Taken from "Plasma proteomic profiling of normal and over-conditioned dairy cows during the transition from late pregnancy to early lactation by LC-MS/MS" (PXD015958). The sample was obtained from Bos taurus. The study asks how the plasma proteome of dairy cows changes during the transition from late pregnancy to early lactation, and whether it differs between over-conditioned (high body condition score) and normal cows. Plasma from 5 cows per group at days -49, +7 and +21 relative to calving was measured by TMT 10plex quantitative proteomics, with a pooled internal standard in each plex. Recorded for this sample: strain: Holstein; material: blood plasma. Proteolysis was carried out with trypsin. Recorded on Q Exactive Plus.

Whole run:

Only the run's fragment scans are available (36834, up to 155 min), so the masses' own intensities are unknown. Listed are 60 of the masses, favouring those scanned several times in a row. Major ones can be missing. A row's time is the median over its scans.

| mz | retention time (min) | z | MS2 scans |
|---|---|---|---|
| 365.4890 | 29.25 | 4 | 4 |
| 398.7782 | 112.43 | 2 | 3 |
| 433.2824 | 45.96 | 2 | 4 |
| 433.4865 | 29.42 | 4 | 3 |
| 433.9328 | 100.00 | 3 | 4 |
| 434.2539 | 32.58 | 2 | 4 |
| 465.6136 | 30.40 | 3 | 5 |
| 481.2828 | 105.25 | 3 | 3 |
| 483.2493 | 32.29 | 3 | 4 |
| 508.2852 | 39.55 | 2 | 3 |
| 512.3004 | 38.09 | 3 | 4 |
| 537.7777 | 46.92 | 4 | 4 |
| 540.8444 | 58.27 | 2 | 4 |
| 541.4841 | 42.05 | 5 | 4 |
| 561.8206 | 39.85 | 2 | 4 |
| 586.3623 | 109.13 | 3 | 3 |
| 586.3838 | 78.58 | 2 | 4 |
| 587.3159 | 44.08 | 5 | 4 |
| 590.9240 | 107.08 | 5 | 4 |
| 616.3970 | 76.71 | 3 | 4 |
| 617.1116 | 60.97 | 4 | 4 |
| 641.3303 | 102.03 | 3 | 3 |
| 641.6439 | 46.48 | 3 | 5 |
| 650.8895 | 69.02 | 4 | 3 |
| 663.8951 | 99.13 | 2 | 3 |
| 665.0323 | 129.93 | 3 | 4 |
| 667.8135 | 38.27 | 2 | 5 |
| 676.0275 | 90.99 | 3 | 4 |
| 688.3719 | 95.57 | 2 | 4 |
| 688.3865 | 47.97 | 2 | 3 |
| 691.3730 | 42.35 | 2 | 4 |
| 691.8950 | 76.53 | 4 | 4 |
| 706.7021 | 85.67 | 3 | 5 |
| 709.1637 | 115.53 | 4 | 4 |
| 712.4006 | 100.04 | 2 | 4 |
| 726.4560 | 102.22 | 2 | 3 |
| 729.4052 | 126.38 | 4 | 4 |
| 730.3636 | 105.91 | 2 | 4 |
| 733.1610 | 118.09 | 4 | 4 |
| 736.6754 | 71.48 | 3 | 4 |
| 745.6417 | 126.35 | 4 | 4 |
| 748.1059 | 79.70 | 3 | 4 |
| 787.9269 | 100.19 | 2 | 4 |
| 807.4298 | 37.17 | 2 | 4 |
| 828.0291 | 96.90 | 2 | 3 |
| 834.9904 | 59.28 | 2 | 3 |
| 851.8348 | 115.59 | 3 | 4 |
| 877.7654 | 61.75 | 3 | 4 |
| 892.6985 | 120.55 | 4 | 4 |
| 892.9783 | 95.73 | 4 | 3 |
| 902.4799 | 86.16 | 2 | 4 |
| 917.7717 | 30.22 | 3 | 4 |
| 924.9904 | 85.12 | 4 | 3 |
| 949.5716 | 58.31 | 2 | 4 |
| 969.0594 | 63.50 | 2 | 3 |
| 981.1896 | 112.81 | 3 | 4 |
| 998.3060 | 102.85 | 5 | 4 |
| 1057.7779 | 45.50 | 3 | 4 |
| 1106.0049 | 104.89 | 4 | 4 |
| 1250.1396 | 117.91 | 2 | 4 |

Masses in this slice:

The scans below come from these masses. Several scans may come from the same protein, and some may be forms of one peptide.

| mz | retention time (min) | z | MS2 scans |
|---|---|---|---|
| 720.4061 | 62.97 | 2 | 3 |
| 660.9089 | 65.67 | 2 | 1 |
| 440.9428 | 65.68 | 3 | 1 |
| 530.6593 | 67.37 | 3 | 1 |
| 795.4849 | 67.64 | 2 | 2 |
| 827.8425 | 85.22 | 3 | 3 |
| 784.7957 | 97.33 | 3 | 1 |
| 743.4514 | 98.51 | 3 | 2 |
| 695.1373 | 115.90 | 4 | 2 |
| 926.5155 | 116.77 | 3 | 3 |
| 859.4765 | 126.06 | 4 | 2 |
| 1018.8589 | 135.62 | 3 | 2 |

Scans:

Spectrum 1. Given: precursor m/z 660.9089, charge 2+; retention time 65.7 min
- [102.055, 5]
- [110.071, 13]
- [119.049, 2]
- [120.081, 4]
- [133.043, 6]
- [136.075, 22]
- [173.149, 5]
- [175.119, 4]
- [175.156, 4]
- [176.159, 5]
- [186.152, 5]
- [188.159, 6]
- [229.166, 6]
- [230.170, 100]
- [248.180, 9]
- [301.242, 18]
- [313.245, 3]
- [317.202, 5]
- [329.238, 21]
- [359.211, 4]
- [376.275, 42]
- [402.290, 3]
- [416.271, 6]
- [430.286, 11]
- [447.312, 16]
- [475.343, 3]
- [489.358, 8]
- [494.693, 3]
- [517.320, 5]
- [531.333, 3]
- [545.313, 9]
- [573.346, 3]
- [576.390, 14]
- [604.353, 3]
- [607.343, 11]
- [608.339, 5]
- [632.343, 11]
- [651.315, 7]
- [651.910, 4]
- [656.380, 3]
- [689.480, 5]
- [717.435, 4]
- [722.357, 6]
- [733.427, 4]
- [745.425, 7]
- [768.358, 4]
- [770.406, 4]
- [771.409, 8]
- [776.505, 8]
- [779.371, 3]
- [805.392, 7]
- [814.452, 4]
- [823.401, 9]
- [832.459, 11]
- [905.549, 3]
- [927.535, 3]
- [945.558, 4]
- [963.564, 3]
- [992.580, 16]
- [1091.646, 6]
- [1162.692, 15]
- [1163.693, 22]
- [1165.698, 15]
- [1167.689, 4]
Peak identities:
376.275: y1+ +K(tmt)
489.358: y2+ +L
576.390: y3+ +S
689.480: y4+ +L
776.505: y5+ +S
905.549: y6+ +E
992.580: y7+ +S
329.238: b1+ +(tmt)-V
416.271: b2+ +S
545.313: b3+ +E
632.343: b4+ +S
745.425: b5+ +L
832.459: b6+ +S
814.452: b6-H2O+
927.535: b7-H2O+
301.242: a1+
517.320: a3+
717.435: a5+
102.055: imm. E
230.170: whole tag
Ranked matches:
- (tmt)-VSESLSLK(tmt) 99%
Protein: Alpha-2-macroglobulin (A2M, Q7SIH1)

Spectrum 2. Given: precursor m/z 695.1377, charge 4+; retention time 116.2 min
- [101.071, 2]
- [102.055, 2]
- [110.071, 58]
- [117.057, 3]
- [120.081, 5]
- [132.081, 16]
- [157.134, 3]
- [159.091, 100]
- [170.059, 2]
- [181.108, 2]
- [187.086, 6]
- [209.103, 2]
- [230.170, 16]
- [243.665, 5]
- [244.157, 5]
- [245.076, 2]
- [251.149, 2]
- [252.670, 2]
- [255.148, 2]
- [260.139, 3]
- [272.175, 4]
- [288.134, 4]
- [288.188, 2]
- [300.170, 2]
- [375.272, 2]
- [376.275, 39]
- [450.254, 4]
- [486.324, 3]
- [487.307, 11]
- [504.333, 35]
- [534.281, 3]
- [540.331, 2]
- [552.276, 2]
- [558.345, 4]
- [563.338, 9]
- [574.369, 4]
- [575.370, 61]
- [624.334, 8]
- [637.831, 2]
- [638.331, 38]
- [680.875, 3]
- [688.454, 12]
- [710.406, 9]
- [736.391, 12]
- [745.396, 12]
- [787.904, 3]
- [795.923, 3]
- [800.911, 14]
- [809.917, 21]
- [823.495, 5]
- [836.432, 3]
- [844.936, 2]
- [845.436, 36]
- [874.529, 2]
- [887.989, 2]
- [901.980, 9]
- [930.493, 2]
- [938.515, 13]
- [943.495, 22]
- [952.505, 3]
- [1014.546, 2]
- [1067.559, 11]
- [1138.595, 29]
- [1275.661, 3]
Peak identities:
376.275: y1+ +K(tmt)
504.333: y2+ +Q
252.670: y2++
575.370: y3+ +A
288.188: y3++
688.454: y4+ +L
874.529: y5+ +W
450.254: b2+ +(tmt)-GY
563.338: b3+ +I
710.406: b4+ +F
823.495: b5+ +I
938.515: b6+ +D
1067.559: b7+ +E
1138.595: b8+ +A
1275.661: b9+ +H
638.331: b9++
745.396: b11++ +IT
809.917: b12++ +E
845.436: b13++ +A
901.980: b14++ +L
952.505: b15++ +T
486.324: y2-H2O+
487.307: y2-NH3+
244.157: y2-NH3++
558.345: y3-NH3+
736.391: b11-H2O++
800.911: b12-H2O++
836.432: b13-H2O++
943.495: b15-H2O++
181.108: int(AH-CO)
209.103: int(AH)
245.076: int(DE)
251.149: int(HI)
260.139: int(TW-CO)
272.175: int(WL-CO)
288.134: int(TW)
300.170: int(WL)
101.071: imm. Q
102.055: imm. E
110.071: imm. H
120.081: imm. F
159.091: imm. W
230.170: whole tag
Ranked matches:
- (tmt)-GYIFIDEAHITEALTWLAQK(tmt) 99%
Protein: Alpha-2-macroglobulin (A2M, Q7SIH1)

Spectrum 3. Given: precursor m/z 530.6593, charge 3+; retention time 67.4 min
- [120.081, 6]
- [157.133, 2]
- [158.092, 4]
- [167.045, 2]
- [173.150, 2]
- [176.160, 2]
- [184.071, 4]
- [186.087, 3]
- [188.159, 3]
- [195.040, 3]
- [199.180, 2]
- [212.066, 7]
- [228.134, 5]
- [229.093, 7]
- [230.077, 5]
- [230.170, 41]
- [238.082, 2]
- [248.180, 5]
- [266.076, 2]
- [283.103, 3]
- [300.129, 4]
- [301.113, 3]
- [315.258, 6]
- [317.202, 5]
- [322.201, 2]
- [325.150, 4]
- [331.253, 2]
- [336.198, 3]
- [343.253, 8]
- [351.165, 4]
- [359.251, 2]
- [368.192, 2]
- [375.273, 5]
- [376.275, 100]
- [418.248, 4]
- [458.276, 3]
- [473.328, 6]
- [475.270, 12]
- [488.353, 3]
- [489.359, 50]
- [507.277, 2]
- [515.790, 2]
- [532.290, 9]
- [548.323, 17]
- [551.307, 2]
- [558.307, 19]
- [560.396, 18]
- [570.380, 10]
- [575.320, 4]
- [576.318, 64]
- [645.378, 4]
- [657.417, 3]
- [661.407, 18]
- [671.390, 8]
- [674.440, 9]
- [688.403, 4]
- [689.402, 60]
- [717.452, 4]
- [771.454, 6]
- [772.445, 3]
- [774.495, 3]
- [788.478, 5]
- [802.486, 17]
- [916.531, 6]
Peak identities:
376.275: y1+ +K(tmt)
489.359: y2+ +I
560.396: y3+ +A
674.440: y4+ +N
788.478: y5+ +N
317.202: b1+ +(tmt)-S
418.248: b2+ +T
475.270: b3+ +G
576.318: b4+ +T
689.402: b5+ +L
802.486: b6+ +L
916.531: b7+ +N
359.251: y1-NH3+
657.417: y4-NH3+
771.454: y5-NH3+
558.307: b4-H2O+
671.390: b5-H2O+
548.323: a4+
661.407: a5+
774.495: a6+
158.092: int(NA-CO)
186.087: int(NA)
228.134: int(LN)
229.093: int(NN)
300.129: int(NNA)
230.170: whole tag
Ranked matches:
- (tmt)-STGTLLNNAIK(tmt) 99%
Protein: Alpha-2-macroglobulin (A2M, Q7SIH1)

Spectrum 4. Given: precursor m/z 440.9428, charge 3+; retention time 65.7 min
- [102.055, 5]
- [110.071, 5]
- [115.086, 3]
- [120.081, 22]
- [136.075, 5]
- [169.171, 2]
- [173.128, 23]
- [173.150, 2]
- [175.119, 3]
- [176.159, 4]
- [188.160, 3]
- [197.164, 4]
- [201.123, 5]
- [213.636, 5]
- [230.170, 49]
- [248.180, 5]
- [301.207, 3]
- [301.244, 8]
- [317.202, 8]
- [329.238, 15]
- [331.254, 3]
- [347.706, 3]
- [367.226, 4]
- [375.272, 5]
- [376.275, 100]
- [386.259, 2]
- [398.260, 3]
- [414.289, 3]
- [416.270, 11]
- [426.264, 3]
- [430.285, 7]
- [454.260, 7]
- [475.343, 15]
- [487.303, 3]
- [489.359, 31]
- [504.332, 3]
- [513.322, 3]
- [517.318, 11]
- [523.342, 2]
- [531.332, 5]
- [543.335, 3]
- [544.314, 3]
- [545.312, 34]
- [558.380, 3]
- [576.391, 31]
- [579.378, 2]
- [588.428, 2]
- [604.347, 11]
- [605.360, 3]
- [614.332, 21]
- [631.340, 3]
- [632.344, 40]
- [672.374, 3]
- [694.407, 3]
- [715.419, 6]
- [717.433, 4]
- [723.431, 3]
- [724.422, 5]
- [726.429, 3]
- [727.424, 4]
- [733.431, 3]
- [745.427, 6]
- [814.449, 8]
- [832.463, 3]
The same neutral mass as scan 1, in a different charge state and at about the same time. Recurring here: scan 1's b2+, b3+, b4+, b5+, b6+, y1+, y2+ and y3+.
Peak identities:
376.275: y1+ +K(tmt)
489.359: y2+ +L
576.391: y3+ +S
329.238: b1+ +(tmt)-V
416.270: b2+ +S
545.312: b3+ +E
632.344: b4+ +S
745.427: b5+ +L
832.463: b6+ +S
558.380: y3-H2O+
398.260: b2-H2O+
614.332: b4-H2O+
727.424: b5-H2O+
814.449: b6-H2O+
301.244: a1+
517.318: a3+
604.347: a4+
717.433: a5+
173.128: int(SL-CO)
201.123: int(SL)
102.055: imm. E
230.170: whole tag
Ranked matches:
- (tmt)-VSESLSLK(tmt) 99%
Protein: Alpha-2-macroglobulin (A2M, Q7SIH1)

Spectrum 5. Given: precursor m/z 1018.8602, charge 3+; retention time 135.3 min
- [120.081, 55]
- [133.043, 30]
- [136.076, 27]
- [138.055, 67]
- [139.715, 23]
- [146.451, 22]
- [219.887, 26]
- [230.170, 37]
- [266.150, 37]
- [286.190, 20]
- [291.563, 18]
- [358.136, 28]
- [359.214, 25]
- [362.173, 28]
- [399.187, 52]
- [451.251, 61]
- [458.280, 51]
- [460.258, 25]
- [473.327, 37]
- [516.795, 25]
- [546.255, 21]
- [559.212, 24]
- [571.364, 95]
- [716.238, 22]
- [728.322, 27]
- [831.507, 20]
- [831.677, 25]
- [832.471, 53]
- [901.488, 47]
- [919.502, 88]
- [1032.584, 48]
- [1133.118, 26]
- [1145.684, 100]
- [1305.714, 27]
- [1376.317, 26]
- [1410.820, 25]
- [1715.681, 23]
Peak identities:
359.214: b1+ +(tmt)-E
458.280: b2+ +V
571.364: b3+ +I
832.471: b5+ +FN
919.502: b6+ +S
1032.584: b7+ +L
1145.684: b8+ +L
1305.714: b9+ +C(cam)
901.488: b6-H2O+
358.136: int(DGGQ)
362.173: int(VDF)
399.187: int(PSVD)
546.255: int(PSVDF)
120.081: imm. F
133.043: imm. C(cam)
230.170: whole tag
Ranked matches:
- (tmt)-EVIFNSLLC(cam)PSVDFVFLGAEDGGQVL 90%
Protein: Alpha-2-macroglobulin (A2M, Q7SIH1)

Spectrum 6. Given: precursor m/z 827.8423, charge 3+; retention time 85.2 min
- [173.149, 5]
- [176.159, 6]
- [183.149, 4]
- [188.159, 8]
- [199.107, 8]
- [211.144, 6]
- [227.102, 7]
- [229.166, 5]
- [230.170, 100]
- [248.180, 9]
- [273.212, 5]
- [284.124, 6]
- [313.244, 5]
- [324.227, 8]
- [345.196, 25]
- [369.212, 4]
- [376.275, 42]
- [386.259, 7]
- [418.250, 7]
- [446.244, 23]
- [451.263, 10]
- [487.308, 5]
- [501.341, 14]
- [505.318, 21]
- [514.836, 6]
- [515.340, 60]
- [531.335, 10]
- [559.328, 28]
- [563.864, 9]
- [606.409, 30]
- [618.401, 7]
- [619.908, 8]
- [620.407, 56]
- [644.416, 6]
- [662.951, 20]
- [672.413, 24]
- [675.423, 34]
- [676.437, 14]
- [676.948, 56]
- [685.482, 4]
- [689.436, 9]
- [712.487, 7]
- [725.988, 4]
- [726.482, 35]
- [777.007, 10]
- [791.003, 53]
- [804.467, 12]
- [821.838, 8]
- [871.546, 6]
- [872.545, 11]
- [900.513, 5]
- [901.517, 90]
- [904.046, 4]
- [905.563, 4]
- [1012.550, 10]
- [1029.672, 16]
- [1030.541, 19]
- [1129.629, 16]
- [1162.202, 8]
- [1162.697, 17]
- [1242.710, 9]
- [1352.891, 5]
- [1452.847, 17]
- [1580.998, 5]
Peak identities:
376.275: y1+ +K(tmt)
505.318: y2+ +E
618.401: y3+ +L
675.423: y4+ +G
804.467: y5+ +E
901.517: y6+ +P
451.263: y6++
1129.629: y8+ +VE
1242.710: y9+ +L
1452.847: y11+ +PL
905.563: y12++ +K(tmt)
345.196: b1+ +(tmt)-D
446.244: b2+ +T
559.328: b3+ +I
672.413: b4+ +I
1029.672: b5+ +K(tmt)
515.340: b5++
563.864: b6++ +P
620.407: b7++ +L
1352.891: b8+ +L
676.948: b8++
726.482: b9++ +V
1580.998: b10+ +E
791.003: b10++
904.046: b12++ +PE
487.308: y2-H2O+
1012.550: y7-H2O+
418.250: a2+
531.335: a3+
644.416: a4+
821.838: parent-H2O+++
183.149: int(PL-CO)
199.107: int(EP-CO)
211.144: int(PL)
227.102: int(EP)
284.124: int(PEG)
324.227: int(PLL)
685.482: int(TIIK(tmt))
230.170: whole tag
Ranked matches:
- (tmt)-DTIIK(tmt)PLLVEPEGLEK(tmt) 99%
Protein: Alpha-2-macroglobulin (A2M, Q7SIH1)

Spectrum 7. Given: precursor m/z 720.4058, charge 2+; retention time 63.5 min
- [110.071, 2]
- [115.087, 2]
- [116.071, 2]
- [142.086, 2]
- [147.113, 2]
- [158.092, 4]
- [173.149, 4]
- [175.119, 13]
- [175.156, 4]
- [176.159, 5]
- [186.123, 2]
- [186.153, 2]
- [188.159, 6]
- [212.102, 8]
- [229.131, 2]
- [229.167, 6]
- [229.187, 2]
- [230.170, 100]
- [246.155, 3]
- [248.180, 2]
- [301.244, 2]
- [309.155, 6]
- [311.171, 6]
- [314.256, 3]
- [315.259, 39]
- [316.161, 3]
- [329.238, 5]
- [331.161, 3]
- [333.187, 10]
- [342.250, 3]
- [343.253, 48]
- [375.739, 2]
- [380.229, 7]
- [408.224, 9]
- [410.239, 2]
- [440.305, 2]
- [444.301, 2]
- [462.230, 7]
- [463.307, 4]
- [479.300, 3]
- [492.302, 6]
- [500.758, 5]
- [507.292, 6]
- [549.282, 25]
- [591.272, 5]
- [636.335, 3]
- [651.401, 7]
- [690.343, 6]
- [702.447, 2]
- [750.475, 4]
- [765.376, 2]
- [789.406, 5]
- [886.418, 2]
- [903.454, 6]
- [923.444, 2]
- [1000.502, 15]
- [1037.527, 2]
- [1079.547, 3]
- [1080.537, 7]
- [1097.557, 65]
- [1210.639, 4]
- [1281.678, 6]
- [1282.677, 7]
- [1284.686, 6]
Peak identities:
175.119: y1+ +R
246.155: y2+ +A
333.187: y3+ +S
462.230: y4+ +E
591.272: y5+ +E
690.343: y6+ +V
789.406: y7+ +V
903.454: y8+ +N
1000.502: y9+ +P
500.758: y9++
1097.557: y10+ +P
549.282: y10++
343.253: b1+ +(tmt)-L
440.305: b2+ +P
651.401: b4+ +PN
750.475: b5+ +V
158.092: y1-NH3+
229.131: y2-NH3+
316.161: y3-NH3+
886.418: y8-NH3+
1079.547: y10-H2O+
1080.537: y10-NH3+
315.259: a1+
212.102: int(PN)
309.155: int(PPN)
311.171: int(PNV)
408.224: int(PPNV)
410.239: int(PNVV)
507.292: int(PPNVV)
636.335: int(PPNVVE)
230.170: whole tag
Ranked matches:
- (tmt)-LPPNVVEESAR 99%
Protein: Alpha-2-macroglobulin (A2M, Q7SIH1)

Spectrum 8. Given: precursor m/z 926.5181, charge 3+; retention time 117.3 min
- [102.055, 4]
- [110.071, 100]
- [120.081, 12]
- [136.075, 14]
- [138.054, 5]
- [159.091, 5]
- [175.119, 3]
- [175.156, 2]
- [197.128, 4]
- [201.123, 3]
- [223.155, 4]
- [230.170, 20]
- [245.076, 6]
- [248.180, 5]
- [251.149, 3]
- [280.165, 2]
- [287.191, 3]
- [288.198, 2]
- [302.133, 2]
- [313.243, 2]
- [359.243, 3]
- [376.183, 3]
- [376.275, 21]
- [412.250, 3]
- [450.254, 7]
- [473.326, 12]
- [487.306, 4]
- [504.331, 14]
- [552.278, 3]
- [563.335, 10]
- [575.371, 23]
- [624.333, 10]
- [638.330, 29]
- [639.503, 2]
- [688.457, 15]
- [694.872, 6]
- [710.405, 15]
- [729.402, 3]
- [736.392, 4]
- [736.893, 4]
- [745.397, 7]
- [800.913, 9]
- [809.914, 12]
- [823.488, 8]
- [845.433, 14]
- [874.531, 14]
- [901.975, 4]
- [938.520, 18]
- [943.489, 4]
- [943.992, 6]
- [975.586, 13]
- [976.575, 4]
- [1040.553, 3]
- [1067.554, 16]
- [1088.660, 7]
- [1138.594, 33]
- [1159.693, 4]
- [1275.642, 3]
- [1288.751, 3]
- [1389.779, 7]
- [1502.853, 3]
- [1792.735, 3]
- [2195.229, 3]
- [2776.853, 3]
The same neutral mass as scan 2, in a different charge state. The peaks in common include scan 2's b12++, b13++, b14++, y1+, y2+, y3+, y4+ and y5+.
Peak identities:
376.275: y1+ +K(tmt)
504.331: y2+ +Q
575.371: y3+ +A
688.457: y4+ +L
874.531: y5+ +W
975.586: y6+ +T
1088.660: y7+ +L
1159.693: y8+ +A
1288.751: y9+ +E
1389.779: y10+ +T
1502.853: y11+ +I
287.191: b1+ +(tmt)-G
450.254: b2+ +Y
563.335: b3+ +I
710.405: b4+ +F
823.488: b5+ +I
938.520: b6+ +D
1067.554: b7+ +E
1138.594: b8+ +A
1275.642: b9+ +H
638.330: b9++
694.872: b10++ +I
745.397: b11++ +T
809.914: b12++ +E
845.433: b13++ +A
901.975: b14++ +L
359.243: y1-NH3+
487.306: y2-NH3+
736.392: b11-H2O++
800.913: b12-H2O++
943.489: b15-H2O++
223.155: int(HI-CO)
245.076: int(DE)
251.149: int(HI)
302.133: int(TEA)
376.183: int(FID)
102.055: imm. E
110.071: imm. H
120.081: imm. F
136.075: imm. Y
159.091: imm. W
230.170: whole tag
736.893: b11-H2O++ isotope
943.992: b15-H2O++ isotope
Ranked matches:
- (tmt)-GYIFIDEAHITEALTWLAQK(tmt) 99%
Protein: Alpha-2-macroglobulin (A2M, Q7SIH1)

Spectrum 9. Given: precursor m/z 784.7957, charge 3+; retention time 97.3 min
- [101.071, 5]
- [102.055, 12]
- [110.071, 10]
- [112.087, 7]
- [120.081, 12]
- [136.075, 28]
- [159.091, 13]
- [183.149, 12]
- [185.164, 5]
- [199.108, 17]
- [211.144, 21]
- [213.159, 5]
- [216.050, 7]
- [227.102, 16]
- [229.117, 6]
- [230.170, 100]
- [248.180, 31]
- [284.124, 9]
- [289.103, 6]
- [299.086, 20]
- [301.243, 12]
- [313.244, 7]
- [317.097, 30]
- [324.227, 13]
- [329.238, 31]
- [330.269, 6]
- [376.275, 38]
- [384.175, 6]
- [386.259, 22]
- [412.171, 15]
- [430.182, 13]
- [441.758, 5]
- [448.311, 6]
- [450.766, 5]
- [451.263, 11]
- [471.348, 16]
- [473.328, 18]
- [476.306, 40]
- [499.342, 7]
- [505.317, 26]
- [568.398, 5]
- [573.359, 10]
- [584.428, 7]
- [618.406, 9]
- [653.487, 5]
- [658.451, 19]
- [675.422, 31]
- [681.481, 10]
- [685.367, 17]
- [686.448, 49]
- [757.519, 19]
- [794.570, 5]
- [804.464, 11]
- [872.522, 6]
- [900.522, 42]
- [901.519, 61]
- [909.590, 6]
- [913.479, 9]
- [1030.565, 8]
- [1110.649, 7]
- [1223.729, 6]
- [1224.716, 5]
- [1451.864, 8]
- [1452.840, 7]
Relative to scan 6, this peptide measures about 129.14 Da lighter. Shared peaks include that scan's y1+, y2+, y3+, y4+, y5+, y6+, y6++ and y11+. Moved by the same mass, divided by the ion's charge: that scan's b5+ to 900.522, b5++ to 450.766, b10+ to 1451.864.
Peak identities:
376.275: y1+ +K(tmt)
505.317: y2+ +E
618.406: y3+ +L
675.422: y4+ +G
804.464: y5+ +E
901.519: y6+ +P
451.263: y6++
1030.565: y7+ +E
1452.840: y11+
900.522: b5+
450.766: b5++
1110.649: b7+ +PL
1451.864: b10+ +LVE
441.758: b5-H2O++
284.124: int(PEG)
324.227: int(PLL)
102.055: imm. E
230.170: whole tag
Ranked matches:
- (tmt)-DTIIK(succ)PLLVEPEGLEK(tmt) 90%
Protein: Alpha-2-macroglobulin (A2M, Q7SIH1)

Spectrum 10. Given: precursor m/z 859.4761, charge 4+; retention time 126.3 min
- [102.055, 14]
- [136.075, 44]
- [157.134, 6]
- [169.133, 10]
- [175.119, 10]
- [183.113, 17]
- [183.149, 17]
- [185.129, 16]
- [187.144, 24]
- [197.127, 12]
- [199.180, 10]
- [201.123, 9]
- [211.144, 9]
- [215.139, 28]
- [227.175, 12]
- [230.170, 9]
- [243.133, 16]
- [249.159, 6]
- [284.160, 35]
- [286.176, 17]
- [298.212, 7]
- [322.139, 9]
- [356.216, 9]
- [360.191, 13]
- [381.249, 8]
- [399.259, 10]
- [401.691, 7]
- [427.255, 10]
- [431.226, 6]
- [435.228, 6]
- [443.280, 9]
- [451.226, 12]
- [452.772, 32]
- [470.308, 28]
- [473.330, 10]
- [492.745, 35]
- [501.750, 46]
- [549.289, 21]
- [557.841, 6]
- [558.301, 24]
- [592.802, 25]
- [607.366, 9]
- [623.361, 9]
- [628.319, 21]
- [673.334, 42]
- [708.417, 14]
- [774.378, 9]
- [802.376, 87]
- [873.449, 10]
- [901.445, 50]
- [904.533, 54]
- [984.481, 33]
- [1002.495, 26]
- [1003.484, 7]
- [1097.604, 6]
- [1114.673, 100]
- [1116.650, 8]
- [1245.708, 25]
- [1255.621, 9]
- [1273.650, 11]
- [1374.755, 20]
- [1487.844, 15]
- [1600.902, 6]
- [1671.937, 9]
Peak identities:
175.119: y1+ +R
470.308: y4+ +PVV
607.366: y5+ +H
708.417: y6+ +T
904.533: y8+ +PV
452.772: y8++
1114.673: y10+ +PL
557.841: y10++
1245.708: y11+ +M
623.361: y11++
1374.755: y12+ +E
1487.844: y13+ +L
443.280: b3+ +(tmt)-GGV
558.301: b4+ +D
673.334: b5+ +D
802.376: b6+ +E
901.445: b7+ +V
1002.495: b8+ +T
1273.650: b11+ +LSA
984.481: b8-H2O+
1255.621: b11-H2O+
774.378: a6+
873.449: a7+
157.134: int(IA-CO)
169.133: int(PV-CO)
183.113: int(VT-H2O)
183.149: int(PL-CO)
185.129: int(IA)
187.144: int(TL-CO)
197.127: int(PV)
199.180: int(LL-CO)
201.123: int(VT)
211.144: int(PL)
215.139: int(TL)
227.175: int(LL)
243.133: int(LE)
286.176: int(TIA)
298.212: int(IAL)
322.139: int(SAY)
356.216: int(LLE)
399.259: int(ITIA)
427.255: int(ALLE)
102.055: imm. E
136.075: imm. Y
230.170: whole tag
Ranked matches:
- (tmt)-GGVDDEVTLSAYITIALLEMPLPVTHPVVR 99%
Protein: Alpha-2-macroglobulin (A2M, Q7SIH1)

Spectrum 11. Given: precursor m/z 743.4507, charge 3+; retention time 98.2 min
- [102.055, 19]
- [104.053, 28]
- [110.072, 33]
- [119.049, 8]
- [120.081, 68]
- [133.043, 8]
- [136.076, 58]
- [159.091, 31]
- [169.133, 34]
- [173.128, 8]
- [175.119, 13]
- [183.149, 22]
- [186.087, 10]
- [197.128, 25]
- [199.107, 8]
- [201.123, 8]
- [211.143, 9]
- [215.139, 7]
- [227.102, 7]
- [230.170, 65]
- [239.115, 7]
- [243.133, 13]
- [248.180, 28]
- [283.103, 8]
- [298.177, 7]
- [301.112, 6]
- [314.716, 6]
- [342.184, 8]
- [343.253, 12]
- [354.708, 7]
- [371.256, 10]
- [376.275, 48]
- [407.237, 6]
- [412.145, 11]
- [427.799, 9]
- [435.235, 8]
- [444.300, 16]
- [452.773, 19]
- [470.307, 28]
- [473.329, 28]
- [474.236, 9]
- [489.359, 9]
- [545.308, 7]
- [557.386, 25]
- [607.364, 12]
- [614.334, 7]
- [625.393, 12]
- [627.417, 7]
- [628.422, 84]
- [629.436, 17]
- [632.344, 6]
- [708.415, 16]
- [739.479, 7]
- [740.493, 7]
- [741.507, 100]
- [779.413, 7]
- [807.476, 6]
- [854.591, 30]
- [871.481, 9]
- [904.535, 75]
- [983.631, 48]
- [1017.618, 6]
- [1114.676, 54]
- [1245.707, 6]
Against scan 10, this peptide measures about 1206.55 Da lighter. The peaks in common include scan 10's y1+, y4+, y5+, y6+, y8+, y8++ and y11+.
Peak identities:
175.119: y1+ +R
470.307: y4+ +PVV
607.364: y5+ +H
708.415: y6+ +T
354.708: y6++
807.476: y7+ +V
904.535: y8+ +P
452.773: y8++
1017.618: y9+ +L
1245.707: y11+ +MP
343.253: b1+ +(tmt)-I
444.300: b2+ +T
557.386: b3+ +I
628.422: b4+ +A
741.507: b5+ +L
854.591: b6+ +L
983.631: b7+ +E
1114.676: b8+ +M
169.133: int(PV-CO)
173.128: int(VT-CO)
183.149: int(PL-CO)
197.128: int(PV)
201.123: int(VT)
211.143: int(PL)
215.139: int(TI)
239.115: int(TH)
243.133: int(LE)
298.177: int(PVT)
342.184: int(MPL)
435.235: int(PVTH)
102.055: imm. E
104.053: imm. M
110.072: imm. H
230.170: whole tag
Ranked matches:
- (tmt)-ITIALLEMPLPVTHPVVR 99%
Protein: Alpha-2-macroglobulin (A2M, Q7SIH1)

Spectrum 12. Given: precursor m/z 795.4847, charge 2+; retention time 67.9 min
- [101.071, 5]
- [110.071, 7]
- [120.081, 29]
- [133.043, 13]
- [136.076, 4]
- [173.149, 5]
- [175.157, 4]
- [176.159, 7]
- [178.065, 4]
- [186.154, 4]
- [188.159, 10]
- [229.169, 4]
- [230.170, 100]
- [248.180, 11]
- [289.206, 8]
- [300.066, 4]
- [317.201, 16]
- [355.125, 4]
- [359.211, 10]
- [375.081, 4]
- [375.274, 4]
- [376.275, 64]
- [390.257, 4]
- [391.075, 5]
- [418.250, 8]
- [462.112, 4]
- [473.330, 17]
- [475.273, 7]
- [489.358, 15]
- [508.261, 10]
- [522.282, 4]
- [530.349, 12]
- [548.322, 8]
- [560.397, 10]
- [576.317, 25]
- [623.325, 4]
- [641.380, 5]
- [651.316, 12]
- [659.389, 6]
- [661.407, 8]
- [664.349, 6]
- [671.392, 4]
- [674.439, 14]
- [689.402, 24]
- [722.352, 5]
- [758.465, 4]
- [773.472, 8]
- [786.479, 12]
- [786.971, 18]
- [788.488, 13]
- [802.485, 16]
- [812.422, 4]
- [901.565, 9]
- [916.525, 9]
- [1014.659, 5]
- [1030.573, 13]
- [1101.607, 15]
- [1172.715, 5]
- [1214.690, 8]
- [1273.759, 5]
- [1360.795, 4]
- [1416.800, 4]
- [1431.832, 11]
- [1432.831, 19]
The same neutral mass as scan 3, at another charge. The peaks in common include that scan's b5+, b6+, b7+, y1+, y2+, y3+, y4+ and y5+.
Peak identities:
376.275: y1+ +K(tmt)
489.358: y2+ +I
560.397: y3+ +A
674.439: y4+ +N
788.488: y5+ +N
901.565: y6+ +L
1014.659: y7+ +L
1172.715: y9+ +GT
1273.759: y10+ +T
317.201: b1+ +(tmt)-S
418.250: b2+ +T
475.273: b3+ +G
576.317: b4+ +T
689.402: b5+ +L
802.485: b6+ +L
916.525: b7+ +N
1030.573: b8+ +N
1101.607: b9+ +A
1214.690: b10+ +I
671.392: b5-H2O+
289.206: a1+
390.257: a2+
548.322: a4+
661.407: a5+
786.479: parent-H2O++
786.971: parent-NH3++
230.170: whole tag
Ranked matches:
- (tmt)-STGTLLNNAIK(tmt) 99%
Protein: Alpha-2-macroglobulin (A2M, Q7SIH1)

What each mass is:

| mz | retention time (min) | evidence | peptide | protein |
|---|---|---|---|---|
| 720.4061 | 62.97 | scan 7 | (tmt)-LPPNVVEESAR | A2M |
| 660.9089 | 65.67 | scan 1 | (tmt)-VSESLSLK(tmt) | A2M |
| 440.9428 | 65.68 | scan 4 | (tmt)-VSESLSLK(tmt) | A2M |
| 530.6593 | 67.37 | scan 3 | (tmt)-STGTLLNNAIK(tmt) | A2M |
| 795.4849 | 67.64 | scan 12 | (tmt)-STGTLLNNAIK(tmt) | A2M |
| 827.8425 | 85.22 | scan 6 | (tmt)-DTIIK(tmt)PLLVEPEGLEK(tmt) | A2M |
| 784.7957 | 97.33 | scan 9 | (tmt)-DTIIK(succ)PLLVEPEGLEK(tmt) | A2M |
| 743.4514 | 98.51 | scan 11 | (tmt)-ITIALLEMPLPVTHPVVR | A2M |
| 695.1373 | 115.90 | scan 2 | (tmt)-GYIFIDEAHITEALTWLAQK(tmt) | A2M |
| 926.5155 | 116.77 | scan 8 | (tmt)-GYIFIDEAHITEALTWLAQK(tmt) | A2M |
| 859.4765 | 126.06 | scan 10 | (tmt)-GGVDDEVTLSAYITIALLEMPLPVTHPVVR | A2M |
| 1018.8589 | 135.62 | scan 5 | (tmt)-EVIFNSLLC(cam)PSVDFVFLGAEDGGQVL | A2M |

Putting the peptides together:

- Scans 1, 2, 3, 4, 5, 6, 7, 8, 9, 10, 11 and 12: 8 peptides of Alpha-2-macroglobulin (A2M, Q7SIH1). These scans cover residues 898-939, 964-982, 1091-1110 and 1119-1159 of its 1510 residues.